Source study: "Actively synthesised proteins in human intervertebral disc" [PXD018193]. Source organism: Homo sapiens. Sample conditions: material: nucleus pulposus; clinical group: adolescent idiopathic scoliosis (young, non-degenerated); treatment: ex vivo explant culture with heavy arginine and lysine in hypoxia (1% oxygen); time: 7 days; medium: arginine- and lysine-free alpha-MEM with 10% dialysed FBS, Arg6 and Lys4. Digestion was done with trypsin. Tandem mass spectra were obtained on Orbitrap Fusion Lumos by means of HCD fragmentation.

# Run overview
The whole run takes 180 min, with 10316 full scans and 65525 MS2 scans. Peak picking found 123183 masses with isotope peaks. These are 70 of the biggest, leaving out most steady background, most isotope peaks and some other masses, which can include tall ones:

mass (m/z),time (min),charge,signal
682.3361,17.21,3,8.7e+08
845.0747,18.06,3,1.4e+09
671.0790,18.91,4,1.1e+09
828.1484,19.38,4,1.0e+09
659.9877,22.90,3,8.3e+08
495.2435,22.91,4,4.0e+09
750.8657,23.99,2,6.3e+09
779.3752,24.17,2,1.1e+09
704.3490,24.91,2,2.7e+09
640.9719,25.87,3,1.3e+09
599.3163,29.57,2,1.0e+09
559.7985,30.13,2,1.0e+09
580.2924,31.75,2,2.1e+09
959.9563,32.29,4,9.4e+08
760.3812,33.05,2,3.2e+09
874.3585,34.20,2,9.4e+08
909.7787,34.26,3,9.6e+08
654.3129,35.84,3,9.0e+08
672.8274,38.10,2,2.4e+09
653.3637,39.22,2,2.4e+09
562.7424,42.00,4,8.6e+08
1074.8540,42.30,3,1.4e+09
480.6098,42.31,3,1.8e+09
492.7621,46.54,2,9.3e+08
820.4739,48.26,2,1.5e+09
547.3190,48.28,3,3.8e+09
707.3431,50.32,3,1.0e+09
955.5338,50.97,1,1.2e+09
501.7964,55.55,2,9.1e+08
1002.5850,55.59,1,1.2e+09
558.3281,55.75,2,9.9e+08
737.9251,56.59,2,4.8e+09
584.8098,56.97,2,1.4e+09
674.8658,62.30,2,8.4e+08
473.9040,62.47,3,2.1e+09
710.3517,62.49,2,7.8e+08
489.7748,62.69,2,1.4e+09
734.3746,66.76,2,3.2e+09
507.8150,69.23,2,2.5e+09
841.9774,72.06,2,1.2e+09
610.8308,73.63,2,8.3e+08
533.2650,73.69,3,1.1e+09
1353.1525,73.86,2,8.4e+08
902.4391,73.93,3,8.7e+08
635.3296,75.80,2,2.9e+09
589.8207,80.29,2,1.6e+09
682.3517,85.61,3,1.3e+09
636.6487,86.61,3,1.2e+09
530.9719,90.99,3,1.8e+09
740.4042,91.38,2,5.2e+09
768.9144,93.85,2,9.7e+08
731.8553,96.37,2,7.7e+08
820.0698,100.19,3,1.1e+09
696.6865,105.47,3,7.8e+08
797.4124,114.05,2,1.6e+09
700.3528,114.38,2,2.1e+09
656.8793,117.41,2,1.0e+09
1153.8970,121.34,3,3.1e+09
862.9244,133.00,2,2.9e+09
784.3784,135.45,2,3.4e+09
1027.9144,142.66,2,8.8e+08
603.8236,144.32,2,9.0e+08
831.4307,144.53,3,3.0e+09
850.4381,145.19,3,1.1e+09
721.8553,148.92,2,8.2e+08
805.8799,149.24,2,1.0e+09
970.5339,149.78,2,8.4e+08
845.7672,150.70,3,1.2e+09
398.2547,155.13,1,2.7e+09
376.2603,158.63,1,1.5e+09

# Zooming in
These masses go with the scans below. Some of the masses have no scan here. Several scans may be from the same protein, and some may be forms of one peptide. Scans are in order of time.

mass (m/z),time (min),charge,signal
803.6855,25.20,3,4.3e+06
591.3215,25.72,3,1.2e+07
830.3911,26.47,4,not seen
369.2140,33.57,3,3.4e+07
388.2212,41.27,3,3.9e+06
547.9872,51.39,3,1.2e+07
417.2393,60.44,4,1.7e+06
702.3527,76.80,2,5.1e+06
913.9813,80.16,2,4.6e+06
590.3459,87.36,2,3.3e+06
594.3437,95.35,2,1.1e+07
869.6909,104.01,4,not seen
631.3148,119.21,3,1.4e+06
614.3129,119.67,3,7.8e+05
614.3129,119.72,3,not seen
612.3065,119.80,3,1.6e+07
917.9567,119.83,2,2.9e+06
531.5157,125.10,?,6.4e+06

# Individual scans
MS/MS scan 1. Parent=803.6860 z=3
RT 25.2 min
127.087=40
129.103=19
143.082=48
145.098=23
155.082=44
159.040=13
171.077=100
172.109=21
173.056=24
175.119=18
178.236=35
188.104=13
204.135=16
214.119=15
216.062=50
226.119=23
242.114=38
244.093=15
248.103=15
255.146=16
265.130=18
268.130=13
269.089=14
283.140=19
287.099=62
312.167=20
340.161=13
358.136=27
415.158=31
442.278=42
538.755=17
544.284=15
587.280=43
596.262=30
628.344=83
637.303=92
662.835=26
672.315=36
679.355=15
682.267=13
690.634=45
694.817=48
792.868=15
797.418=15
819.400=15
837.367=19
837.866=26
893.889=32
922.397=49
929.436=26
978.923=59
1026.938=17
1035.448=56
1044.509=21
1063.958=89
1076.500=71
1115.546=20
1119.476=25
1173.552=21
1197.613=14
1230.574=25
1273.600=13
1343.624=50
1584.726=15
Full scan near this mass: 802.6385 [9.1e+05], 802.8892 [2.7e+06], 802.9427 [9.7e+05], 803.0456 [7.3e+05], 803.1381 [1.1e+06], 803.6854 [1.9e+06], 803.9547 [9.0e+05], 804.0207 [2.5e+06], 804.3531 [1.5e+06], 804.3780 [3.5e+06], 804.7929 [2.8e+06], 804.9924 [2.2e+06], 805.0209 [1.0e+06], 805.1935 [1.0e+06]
What each peak is: {"a2": 127.087, "internal-GP[+15.9949]-CO": 143.082, "b2": 155.082, "internal-GP[+15.9949]": 171.077, "internal-GD": 173.056, "y1": 175.119, "internal-PQ": 226.119, "a3": 255.146, "b3-H2O": 265.130, "b3": 283.140, "y3-NH3": 312.167, "b4": 340.161, "y4": 442.278, "y6": 628.344, "y12^2": 637.303, "y13^2": 694.817, "y16^2": 837.367, "y16^2 13C": 837.866, "y17^2": 893.889, "y18^2": 922.397, "y9": 929.436, "y19^2": 978.923, "y20-NH3^2": 1026.938, "y20^2": 1035.448, "y21^2": 1063.958, "y22-NH3^2": 1119.476, "y12": 1273.600}
Top hit: GPQGP[+15.9949]P[+15.9949]GP[+15.9949]P[+15.9949]GDDGMRGEDGEIGPR
Posterior probability: 75%
From: Collagen alpha-1(XI) chain (COL11A1, P12107), if the peptide is right

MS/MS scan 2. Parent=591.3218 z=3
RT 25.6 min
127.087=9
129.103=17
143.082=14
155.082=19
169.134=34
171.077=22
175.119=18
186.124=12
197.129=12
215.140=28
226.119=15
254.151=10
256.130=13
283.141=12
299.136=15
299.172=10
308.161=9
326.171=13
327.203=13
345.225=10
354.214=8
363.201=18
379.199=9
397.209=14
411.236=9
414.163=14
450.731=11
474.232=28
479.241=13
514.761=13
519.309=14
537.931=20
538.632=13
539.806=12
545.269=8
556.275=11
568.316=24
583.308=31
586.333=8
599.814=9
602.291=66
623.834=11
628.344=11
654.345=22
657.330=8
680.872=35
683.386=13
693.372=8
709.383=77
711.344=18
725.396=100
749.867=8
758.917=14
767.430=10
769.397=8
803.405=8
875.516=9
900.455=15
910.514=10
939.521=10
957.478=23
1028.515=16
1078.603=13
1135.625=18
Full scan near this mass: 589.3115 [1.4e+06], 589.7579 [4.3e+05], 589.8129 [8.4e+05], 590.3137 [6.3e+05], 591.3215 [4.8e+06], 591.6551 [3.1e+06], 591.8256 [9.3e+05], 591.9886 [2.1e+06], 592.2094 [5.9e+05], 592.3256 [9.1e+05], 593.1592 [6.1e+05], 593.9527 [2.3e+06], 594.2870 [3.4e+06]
What each peak is: {"y1": 175.119, "internal-GPA": 226.119, "internal-GPV": 254.151, "b3": 256.130, "internal-GPQ": 283.141, "y3": 345.225, "internal-PAGK": 354.214, "y7^2": 363.201, "internal-PEGL": 397.209, "y17^3": 538.632, "y11^2": 539.806, "y12^2": 568.316, "y13-NH3^2": 623.834, "y6": 628.344, "y14^2": 680.872, "y15^2": 709.383, "y7": 725.396, "y16^2": 758.917, "y9": 910.514, "y11": 1078.603, "y12": 1135.625}
Top hit: TGPVGPQGPAGKPGPEGLR
Posterior probability: 99%
From: Collagen alpha-1(XI) chain (COL11A1, P12107)

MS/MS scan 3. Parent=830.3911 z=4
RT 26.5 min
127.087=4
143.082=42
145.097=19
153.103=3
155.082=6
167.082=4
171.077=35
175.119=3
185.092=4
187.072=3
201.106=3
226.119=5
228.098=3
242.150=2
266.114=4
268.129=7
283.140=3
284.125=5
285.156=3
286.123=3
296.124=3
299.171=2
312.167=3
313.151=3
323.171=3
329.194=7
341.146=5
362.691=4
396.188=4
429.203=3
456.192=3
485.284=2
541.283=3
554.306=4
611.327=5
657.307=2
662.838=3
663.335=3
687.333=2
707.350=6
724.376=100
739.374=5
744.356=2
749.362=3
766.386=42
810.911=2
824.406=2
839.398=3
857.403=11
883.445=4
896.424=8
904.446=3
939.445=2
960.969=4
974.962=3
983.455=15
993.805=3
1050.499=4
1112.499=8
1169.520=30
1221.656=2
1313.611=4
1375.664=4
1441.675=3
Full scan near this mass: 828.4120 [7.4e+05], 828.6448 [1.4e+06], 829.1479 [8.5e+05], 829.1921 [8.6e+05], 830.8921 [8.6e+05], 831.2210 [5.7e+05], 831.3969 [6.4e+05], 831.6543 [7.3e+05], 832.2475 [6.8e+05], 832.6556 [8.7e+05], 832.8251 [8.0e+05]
What each peak is: {"internal-GP-CO": 127.087, "a2": 143.082, "internal-GP": 155.082, "b2": 171.077, "y1": 175.119, "internal-GE": 187.072, "internal-PQ": 226.119, "internal-GGP[+15.9949]": 228.098, "b3-H2O": 266.114, "internal-P[+15.9949]GP": 268.129, "internal-GPQ": 283.140, "b3": 284.125, "internal-GPM": 286.123, "y3-NH3": 312.167, "a4": 313.151, "y3": 329.194, "b4": 341.146, "y7^2": 362.691, "internal-P[+15.9949]GPQ": 396.188, "internal-P[+15.9949]GPMG": 456.192, "y5": 554.306, "y6": 611.327, "y7-NH3": 707.350, "y7": 724.376, "y8": 839.398, "y9": 896.424, "y10": 983.455, "y11": 1112.499, "y12": 1169.520, "y30^2": 1375.664}
Top hit: GP[+15.9949]P[+15.9949]GPMGLTGRP[+15.9949]GP[+15.9949]VGGP[+15.9949]GSSGAKGESGDP[+15.9949]GPQGPR
Posterior probability: 20%
Also possible: GP[+15.9949]P[+15.9949]GPM[+15.9949]GLTGRP[+15.9949]GPVGGP[+15.9949]GSSGAKGESGDP[+15.9949]GPQGPR (confidence 5%)
From: Collagen alpha-1(XI) chain (COL11A1, P12107), if the peptide is right

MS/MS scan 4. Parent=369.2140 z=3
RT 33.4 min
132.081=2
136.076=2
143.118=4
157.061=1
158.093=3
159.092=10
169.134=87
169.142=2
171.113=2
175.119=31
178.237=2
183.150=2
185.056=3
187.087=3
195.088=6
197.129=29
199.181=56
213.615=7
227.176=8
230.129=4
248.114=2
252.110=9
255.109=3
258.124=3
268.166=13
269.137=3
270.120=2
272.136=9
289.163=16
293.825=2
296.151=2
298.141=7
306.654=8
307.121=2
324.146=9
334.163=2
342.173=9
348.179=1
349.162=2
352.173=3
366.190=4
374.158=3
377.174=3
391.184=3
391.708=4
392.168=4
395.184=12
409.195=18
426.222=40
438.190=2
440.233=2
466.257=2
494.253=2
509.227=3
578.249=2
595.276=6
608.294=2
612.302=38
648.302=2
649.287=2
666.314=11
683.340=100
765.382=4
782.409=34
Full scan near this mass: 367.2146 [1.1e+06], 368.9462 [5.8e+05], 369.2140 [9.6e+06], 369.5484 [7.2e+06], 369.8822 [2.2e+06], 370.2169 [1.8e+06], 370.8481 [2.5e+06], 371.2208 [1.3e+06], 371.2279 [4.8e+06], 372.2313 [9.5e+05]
What each peak is: {"internal-VA-CO": 143.118, "y1-NH3": 158.093, "imm(W)": 159.092, "internal-PV-CO": 169.134, "internal-VA": 171.113, "y1": 175.119, "internal-PV": 197.129, "a2": 199.181, "y3^2": 213.615, "b2": 227.176, "internal-AW-CO": 230.129, "internal-HN": 252.110, "internal-AW": 258.124, "internal-PVA": 268.166, "y2-NH3": 272.136, "y2": 289.163, "y7^3": 293.825, "internal-WH-CO": 296.151, "y4-NH3^2": 298.141, "y4^2": 306.654, "internal-WH": 324.146, "y5^2": 342.173, "y6^2": 391.708, "internal-AWH": 395.184, "y3-NH3": 409.195, "y3": 426.222, "internal-WHN": 438.190, "y7^2": 440.233, "b8^2": 466.257, "internal-VAWH": 494.253, "internal-AWHN": 509.227, "y4-NH3": 595.276, "y4": 612.302, "y5-NH3": 666.314, "y5": 683.340, "y6-NH3": 765.382, "y6": 782.409}
Top hit: ILPVAWHNR
Posterior probability: 99%
From: Lactadherin (MFGE8, Q08431)

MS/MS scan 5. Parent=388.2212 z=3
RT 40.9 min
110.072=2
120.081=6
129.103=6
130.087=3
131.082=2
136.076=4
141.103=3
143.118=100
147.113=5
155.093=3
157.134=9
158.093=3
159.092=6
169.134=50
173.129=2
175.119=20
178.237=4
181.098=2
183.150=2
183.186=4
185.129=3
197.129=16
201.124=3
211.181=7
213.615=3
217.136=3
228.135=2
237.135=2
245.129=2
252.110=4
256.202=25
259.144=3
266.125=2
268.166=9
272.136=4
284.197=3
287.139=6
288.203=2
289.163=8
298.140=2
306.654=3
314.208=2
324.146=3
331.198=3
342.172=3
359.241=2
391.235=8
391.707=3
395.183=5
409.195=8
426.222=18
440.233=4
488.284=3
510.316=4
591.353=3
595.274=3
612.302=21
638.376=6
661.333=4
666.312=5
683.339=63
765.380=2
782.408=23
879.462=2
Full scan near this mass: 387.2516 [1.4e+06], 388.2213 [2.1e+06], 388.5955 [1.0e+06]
Relative to scan 4, the neutral mass is about 57.02 Da heavier. The peaks in common include that scan's y3^2, y4, y4^2, y5, y5^2, y6, y6^2 and y7^2. Moved by the same mass: that scan's b2 to 284.197.
What each peak is: {"imm(H)": 110.072, "a1": 143.118, "y1-NH3": 158.093, "imm(W)": 159.092, "internal-PV-CO": 169.134, "y1": 175.119, "internal-PV": 197.129, "y3^2": 213.615, "internal-HN": 252.110, "a2": 256.202, "internal-PVA": 268.166, "y2-NH3": 272.136, "b2": 284.197, "y2": 289.163, "y4-NH3^2": 298.140, "y4^2": 306.654, "internal-WH": 324.146, "y5^2": 342.172, "y6^2": 391.707, "internal-AWH": 395.183, "y3-NH3": 409.195, "y3": 426.222, "y7^2": 440.233, "y4-NH3": 595.274, "y4": 612.302, "y5-NH3": 666.312, "y5": 683.339, "y6-NH3": 765.380, "y6": 782.408, "y7": 879.462}
Top hit: [+57.0215]-ILPVAWHNR
Posterior probability: 70%
From: Lactadherin (MFGE8, Q08431), if the peptide is right

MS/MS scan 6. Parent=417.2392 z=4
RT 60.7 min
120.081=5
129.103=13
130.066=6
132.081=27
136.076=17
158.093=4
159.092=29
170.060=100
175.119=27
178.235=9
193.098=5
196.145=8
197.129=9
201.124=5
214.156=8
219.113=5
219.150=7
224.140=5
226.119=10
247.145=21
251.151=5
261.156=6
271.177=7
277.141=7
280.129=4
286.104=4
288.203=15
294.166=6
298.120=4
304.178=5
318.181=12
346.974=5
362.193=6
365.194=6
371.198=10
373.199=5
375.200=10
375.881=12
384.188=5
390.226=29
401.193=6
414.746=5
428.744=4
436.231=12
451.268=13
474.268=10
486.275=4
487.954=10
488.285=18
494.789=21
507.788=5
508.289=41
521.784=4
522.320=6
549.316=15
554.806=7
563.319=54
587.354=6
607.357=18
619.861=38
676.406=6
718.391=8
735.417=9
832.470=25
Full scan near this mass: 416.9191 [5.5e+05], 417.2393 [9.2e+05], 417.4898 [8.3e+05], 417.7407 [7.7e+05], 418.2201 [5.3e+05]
What each peak is: {"imm(Y)": 136.076, "y1-NH3": 158.093, "imm(W)": 159.092, "y1": 175.119, "internal-PQ": 226.119, "internal-LH": 251.151, "y2-NH3": 271.177, "y2": 288.203, "internal-HR": 294.166, "b2-NH3": 298.120, "y9^3": 375.881, "y3": 451.268, "y8-NH3^2": 486.275, "y8^2": 494.789, "y4": 508.289, "b8-NH3^2": 521.784, "y9-NH3^2": 554.806, "y9^2": 563.319, "y5": 607.357, "y10^2": 619.861, "y11^2": 676.406, "y6-NH3": 718.391, "y6": 735.417, "y7": 832.470}
Top hit: WQLLHRPQVGYIR
Posterior probability: 99%
From: Thrombospondin-3 (THBS3, P49746)

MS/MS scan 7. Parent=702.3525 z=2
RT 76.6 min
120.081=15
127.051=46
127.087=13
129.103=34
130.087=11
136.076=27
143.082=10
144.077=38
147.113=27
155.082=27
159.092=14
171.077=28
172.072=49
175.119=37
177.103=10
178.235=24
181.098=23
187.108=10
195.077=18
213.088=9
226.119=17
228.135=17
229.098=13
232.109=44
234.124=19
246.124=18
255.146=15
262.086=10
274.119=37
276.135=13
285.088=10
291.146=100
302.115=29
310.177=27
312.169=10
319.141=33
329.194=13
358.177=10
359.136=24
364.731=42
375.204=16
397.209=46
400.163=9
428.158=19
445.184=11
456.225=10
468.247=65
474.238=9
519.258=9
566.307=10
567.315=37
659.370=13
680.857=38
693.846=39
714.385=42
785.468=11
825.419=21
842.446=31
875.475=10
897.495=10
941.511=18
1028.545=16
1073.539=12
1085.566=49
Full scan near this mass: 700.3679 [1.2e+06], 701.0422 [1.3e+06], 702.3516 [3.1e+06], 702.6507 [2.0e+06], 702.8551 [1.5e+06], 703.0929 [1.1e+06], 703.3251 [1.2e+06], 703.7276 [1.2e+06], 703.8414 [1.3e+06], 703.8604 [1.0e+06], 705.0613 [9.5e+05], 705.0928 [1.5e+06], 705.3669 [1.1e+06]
What each peak is: {"imm(F)": 120.081, "y1-H2O": 129.103, "y1-NH3": 130.087, "imm(Y)": 136.076, "a1": 144.077, "y1": 147.113, "b1": 172.072, "internal-SV": 187.108, "internal-VQ": 228.135, "internal-QF": 276.135, "a2": 291.146, "b2-NH3": 302.115, "y2": 310.177, "b2": 319.141, "b3-NH3": 359.136, "internal-VQF": 375.204, "y3": 397.209, "b4-H2O": 445.184, "y4": 468.247, "y5": 567.315, "p-NH3^2": 693.846, "y6": 714.385, "y7-NH3": 825.419, "y7": 842.446, "y8": 941.511, "y9": 1028.545, "y10": 1085.566}
Top hit: [+57.0215]-NFGSVQFVASYK
Posterior probability: 60%
From: Lactadherin (MFGE8, Q08431), if the peptide is right

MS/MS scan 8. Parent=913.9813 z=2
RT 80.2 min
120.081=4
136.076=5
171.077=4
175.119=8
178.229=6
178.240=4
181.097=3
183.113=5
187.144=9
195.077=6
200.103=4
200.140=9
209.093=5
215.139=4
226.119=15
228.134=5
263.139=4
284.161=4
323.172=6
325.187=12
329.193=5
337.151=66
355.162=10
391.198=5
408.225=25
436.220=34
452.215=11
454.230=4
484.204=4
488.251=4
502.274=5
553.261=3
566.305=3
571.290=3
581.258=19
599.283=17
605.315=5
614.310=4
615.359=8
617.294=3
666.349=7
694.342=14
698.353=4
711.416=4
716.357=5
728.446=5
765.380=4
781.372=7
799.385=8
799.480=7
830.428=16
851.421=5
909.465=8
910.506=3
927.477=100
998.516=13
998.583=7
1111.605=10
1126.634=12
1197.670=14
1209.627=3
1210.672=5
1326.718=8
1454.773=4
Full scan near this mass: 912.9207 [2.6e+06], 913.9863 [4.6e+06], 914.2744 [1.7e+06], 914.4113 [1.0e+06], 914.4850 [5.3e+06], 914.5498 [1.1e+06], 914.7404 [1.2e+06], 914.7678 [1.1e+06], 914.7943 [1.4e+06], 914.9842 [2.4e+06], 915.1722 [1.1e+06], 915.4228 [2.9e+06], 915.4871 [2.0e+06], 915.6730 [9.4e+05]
What each peak is: {"y1": 175.119, "a2": 187.144, "b2": 215.139, "b3-H2O": 284.161, "y4": 502.274, "y5": 615.359, "y6-NH3": 711.416, "y6": 728.446, "y7": 799.480, "y8-NH3": 910.506, "y9": 998.583, "y10": 1126.634, "y11": 1197.670, "y12": 1326.718, "y13": 1454.773}
Top hit: TISAQEAQAQAILQQAR
Posterior probability: 90%
From: Collagen alpha-1(XI) chain (COL11A1, P12107)

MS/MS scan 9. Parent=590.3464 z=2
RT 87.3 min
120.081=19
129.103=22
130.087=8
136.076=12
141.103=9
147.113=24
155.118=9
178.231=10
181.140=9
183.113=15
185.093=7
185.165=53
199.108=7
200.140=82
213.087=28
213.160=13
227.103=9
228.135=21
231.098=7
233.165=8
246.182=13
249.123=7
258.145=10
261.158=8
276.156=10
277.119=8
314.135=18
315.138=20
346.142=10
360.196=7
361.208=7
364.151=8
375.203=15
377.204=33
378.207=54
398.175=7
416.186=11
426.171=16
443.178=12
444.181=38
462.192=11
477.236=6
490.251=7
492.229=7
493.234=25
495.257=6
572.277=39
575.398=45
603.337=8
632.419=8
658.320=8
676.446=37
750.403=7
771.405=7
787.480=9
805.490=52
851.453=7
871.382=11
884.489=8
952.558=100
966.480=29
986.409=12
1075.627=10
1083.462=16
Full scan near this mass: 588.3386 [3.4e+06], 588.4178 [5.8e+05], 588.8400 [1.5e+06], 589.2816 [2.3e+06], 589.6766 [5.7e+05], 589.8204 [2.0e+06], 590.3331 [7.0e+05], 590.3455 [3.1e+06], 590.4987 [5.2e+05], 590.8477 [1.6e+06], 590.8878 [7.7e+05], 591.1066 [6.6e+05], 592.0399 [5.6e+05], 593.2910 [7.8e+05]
What each peak is: {"imm(F)": 120.081, "y1": 181.140, "a2": 200.140, "b2": 228.135, "b3": 375.203, "y5": 575.398, "y6": 676.446, "y7-H2O": 787.480, "y7": 805.490, "y8": 952.558}
Top hit: NLFETPILAR[+6.0201]
Posterior probability: 99%
From: Lactadherin (MFGE8, Q08431)

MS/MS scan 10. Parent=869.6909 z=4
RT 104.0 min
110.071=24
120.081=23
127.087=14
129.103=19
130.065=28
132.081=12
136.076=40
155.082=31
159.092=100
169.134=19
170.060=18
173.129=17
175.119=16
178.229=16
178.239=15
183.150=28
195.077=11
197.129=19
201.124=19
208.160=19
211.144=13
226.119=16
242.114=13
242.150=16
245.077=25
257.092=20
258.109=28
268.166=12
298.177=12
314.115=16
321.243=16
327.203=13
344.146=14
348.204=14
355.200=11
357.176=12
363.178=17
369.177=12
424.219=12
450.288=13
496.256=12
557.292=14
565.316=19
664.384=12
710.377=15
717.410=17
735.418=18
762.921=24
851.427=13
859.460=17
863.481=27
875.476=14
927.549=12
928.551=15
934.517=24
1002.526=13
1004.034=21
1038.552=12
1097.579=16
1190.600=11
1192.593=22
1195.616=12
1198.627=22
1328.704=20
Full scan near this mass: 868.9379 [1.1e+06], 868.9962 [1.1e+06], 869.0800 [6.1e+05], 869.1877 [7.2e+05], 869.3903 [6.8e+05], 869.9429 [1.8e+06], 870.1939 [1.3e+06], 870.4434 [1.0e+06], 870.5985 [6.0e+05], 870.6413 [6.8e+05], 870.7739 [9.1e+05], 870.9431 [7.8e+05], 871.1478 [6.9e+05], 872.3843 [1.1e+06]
What each peak is: {"imm(H)": 110.071, "imm(Y)": 136.076, "imm(W)": 159.092, "y2": 208.160, "internal-SGP": 242.114, "internal-AAV": 242.150, "internal-GPL": 268.166, "internal-PLS": 298.177, "y3": 321.243, "internal-EVD": 344.146, "internal-HPL": 348.204, "internal-SGPL": 355.200, "internal-QEV": 357.176, "internal-PQH": 363.178, "y4": 450.288, "y5": 565.316, "y6": 664.384, "internal-PQHPLH": 710.377, "y7-H2O": 717.410, "y7": 735.418, "y9": 863.481, "y10": 934.517, "y19^2": 1004.034, "b10": 1097.579, "y12": 1198.627}
Top hit: WSGPLSLQEVDEQPQHPLHVTYAGAAVDELGK[+4.0251]
Posterior probability: 90%
From: Phosphatidylethanolamine-binding protein 1 (PEBP1, P30086)

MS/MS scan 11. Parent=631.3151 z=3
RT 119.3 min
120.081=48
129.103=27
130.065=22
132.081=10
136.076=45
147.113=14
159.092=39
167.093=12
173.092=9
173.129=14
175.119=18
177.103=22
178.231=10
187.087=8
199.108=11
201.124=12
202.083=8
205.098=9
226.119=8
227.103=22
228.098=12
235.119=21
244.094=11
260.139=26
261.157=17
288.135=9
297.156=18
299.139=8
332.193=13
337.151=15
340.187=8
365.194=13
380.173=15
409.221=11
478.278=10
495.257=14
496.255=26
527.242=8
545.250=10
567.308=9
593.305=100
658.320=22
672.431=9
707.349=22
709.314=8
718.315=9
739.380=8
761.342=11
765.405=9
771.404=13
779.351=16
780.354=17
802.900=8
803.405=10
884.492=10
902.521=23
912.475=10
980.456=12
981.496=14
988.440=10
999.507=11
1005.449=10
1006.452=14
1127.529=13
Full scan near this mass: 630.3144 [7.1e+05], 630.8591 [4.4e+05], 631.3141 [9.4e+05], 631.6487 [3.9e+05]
What each peak is: {"imm(F)": 120.081, "imm(Y)": 136.076, "imm(W)": 159.092, "y1": 175.119, "a2": 260.139, "b2": 288.135, "y5^2": 297.156, "internal-GLH[+57.0215]": 365.194, "y3": 409.221, "internal-GLH[+57.0215]L": 478.278, "y4": 496.255, "y5": 593.305, "y6": 707.349, "b6": 765.405, "y13^2": 802.900, "y13^2 13C": 803.405, "b7": 912.475, "y8": 980.456, "b8-H2O": 981.496, "b8": 999.507, "y9": 1127.529}
Top hit: TWGLH[+57.0215]LFSWNPSYAR
Posterior probability: 70%
From: Lactadherin (MFGE8, Q08431), if the peptide is right

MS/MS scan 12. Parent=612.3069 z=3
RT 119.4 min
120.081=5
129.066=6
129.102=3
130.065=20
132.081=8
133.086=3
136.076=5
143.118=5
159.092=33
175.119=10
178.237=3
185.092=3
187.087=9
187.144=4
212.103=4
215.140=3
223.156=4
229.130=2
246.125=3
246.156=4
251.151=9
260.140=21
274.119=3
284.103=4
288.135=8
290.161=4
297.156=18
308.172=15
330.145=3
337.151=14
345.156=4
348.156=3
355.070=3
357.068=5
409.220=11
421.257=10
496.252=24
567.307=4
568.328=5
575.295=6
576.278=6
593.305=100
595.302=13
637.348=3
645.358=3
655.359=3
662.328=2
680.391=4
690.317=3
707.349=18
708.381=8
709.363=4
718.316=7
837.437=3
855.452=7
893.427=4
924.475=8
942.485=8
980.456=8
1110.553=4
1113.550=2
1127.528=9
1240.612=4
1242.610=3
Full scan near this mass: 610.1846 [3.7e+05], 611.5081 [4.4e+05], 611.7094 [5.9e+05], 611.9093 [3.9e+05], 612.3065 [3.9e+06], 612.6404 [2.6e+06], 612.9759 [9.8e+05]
What each peak is: {"imm(F)": 120.081, "imm(Y)": 136.076, "imm(W)": 159.092, "y1": 175.119, "internal-PS": 185.092, "internal-NP": 212.103, "internal-LH-CO": 223.156, "y2-NH3": 229.130, "internal-SW-CO": 246.125, "y2": 246.156, "internal-LH": 251.151, "a2": 260.140, "internal-SW": 274.119, "b2": 288.135, "y5^2": 297.156, "internal-GLH": 308.172, "internal-PSY-H2O": 330.145, "b3": 345.156, "internal-PSY": 348.156, "y3": 409.220, "internal-GLHL": 421.257, "y4": 496.252, "a5": 567.307, "y5-H2O": 575.295, "y5-NH3": 576.278, "y5": 593.305, "b5": 595.302, "a6": 680.391, "y6-NH3": 690.317, "y6": 707.349, "b6": 708.381, "b7-H2O": 837.437, "b7": 855.452, "y7": 893.427, "b8-H2O": 924.475, "b8": 942.485, "y8": 980.456, "b9-H2O": 1110.553, "y9": 1127.528, "y10": 1240.612, "b10": 1242.610}
Top hit: TWGLHLFSWNPSYAR
Posterior probability: 99%
From: Lactadherin (MFGE8, Q08431)

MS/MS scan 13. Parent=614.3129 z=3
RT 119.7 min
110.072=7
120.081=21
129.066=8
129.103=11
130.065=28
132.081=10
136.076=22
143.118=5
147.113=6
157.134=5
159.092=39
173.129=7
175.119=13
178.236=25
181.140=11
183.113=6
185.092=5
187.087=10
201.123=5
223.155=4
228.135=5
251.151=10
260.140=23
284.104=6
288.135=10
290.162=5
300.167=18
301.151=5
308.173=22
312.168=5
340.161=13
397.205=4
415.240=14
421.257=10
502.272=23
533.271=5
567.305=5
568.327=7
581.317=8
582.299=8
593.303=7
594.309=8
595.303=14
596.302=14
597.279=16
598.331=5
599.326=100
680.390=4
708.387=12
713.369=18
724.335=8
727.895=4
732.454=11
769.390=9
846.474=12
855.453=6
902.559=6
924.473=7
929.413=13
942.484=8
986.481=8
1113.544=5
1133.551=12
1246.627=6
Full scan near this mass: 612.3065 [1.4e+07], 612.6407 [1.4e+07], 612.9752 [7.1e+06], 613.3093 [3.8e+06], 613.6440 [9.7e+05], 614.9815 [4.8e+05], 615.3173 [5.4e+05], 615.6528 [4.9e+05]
Compared with scan 12, this peptide measures about 6.02 Da heavier. Recurring here: that scan's b2, b5, b6, b7 and b8. Moved by the same mass, divided by the ion's charge: scan 12's y1 to 181.140, y3 to 415.240, y4 to 502.272, y5 to 599.326, y5^2 to 300.167.
What each peak is: {"imm(H)": 110.072, "imm(F)": 120.081, "imm(Y)": 136.076, "imm(W)": 159.092, "y1": 181.140, "internal-PS": 185.092, "internal-LH-CO": 223.155, "internal-LH": 251.151, "a2": 260.140, "b2": 288.135, "y5^2": 300.167, "internal-GLH": 308.173, "y3": 415.240, "internal-GLHL": 421.257, "y4": 502.272, "a5": 567.305, "y5-H2O": 581.317, "y5-NH3": 582.299, "b5": 595.303, "y5": 599.326, "a6": 680.390, "b6": 708.387, "y6": 713.369, "b7": 855.453, "b8-H2O": 924.473, "b8": 942.484, "y8": 986.481, "y9": 1133.551, "y10": 1246.627}
Top hit: TWGLHLFSWNPSYAR[+6.0201]
Posterior probability: 99%
From: Lactadherin (MFGE8, Q08431)

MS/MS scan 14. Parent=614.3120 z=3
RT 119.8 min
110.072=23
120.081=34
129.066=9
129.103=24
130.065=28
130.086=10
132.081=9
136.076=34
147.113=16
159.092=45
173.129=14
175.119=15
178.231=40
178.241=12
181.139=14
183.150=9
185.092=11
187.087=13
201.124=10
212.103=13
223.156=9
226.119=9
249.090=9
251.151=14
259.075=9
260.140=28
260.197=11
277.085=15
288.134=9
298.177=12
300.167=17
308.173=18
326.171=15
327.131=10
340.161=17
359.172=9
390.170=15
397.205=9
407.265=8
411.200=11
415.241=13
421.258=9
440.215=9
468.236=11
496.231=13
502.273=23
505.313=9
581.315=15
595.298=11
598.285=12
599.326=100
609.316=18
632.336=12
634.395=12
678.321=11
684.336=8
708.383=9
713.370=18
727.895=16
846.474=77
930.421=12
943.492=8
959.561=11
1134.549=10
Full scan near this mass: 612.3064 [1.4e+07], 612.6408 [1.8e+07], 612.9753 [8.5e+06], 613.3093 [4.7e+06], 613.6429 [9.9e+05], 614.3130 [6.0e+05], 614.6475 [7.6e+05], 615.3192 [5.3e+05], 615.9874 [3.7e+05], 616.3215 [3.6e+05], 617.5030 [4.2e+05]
Same precursor as scan 13 and at about the same time. Recurring here: scan 13's b5, b6, y1, y3, y4, y5, y5^2 and y6.
What each peak is: {"imm(H)": 110.072, "imm(F)": 120.081, "imm(Y)": 136.076, "imm(W)": 159.092, "y1": 181.139, "a2": 260.140, "b2": 288.134, "y5^2": 300.167, "internal-GLH": 308.173, "y3": 415.241, "internal-GLHL": 421.258, "y4": 502.273, "y5-H2O": 581.315, "b5": 595.298, "y5": 599.326, "b6": 708.383, "y6": 713.370}
Top hit: TWGLHLFSWNPSYAR[+6.0201]
Posterior probability: 99%
From: Lactadherin (MFGE8, Q08431)

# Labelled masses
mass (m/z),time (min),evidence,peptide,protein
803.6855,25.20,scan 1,GPQGP[+15.9949]P[+15.9949]GP[+15.9949]P[+15.9949]GDDGMRGEDGEIGPR (uncertain),"COL11A1, if the peptide is right"
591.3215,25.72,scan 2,TGPVGPQGPAGKPGPEGLR,COL11A1
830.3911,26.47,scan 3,GP[+15.9949]P[+15.9949]GPMGLTGRP[+15.9949]GP[+15.9949]VGGP[+15.9949]GSSGAKGESGDP[+15.9949]GPQGPR (only a guess),"COL11A1, if the peptide is right"
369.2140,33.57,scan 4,ILPVAWHNR,MFGE8
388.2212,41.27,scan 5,[+57.0215]-ILPVAWHNR (uncertain),"MFGE8, if the peptide is right"
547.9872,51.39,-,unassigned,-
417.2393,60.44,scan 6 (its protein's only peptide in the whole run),WQLLHRPQVGYIR,THBS3 (rests on one peptide)
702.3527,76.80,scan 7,[+57.0215]-NFGSVQFVASYK (uncertain),"MFGE8, if the peptide is right"
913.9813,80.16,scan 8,TISAQEAQAQAILQQAR,COL11A1
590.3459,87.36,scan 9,NLFETPILAR[+6.0201],MFGE8
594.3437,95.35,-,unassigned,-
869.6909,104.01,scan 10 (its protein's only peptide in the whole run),WSGPLSLQEVDEQPQHPLHVTYAGAAVDELGK[+4.0251],PEBP1 (rests on one peptide)
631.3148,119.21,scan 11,TWGLH[+57.0215]LFSWNPSYAR (uncertain),"MFGE8, if the peptide is right"
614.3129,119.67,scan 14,TWGLHLFSWNPSYAR[+6.0201],MFGE8
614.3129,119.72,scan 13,TWGLHLFSWNPSYAR[+6.0201],MFGE8
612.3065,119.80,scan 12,TWGLHLFSWNPSYAR,MFGE8
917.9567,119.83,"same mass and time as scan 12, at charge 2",TWGLHLFSWNPSYAR,MFGE8
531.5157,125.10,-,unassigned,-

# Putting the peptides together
- Scans 2 and 8: 2 peptides of Collagen alpha-1(XI) chain (COL11A1, P12107). These scans cover residues 508-524 and 1392-1410 of its 1806 residues. Scans 1 and 3 may belong here too.
- Scans 4, 9, 12, 13 and 14: 3 peptides of Lactadherin (MFGE8, Q08431). These scans cover residues 254-268, 356-365 and 369-377 of its 387 residues. Scans 5, 7 and 11 may belong here too.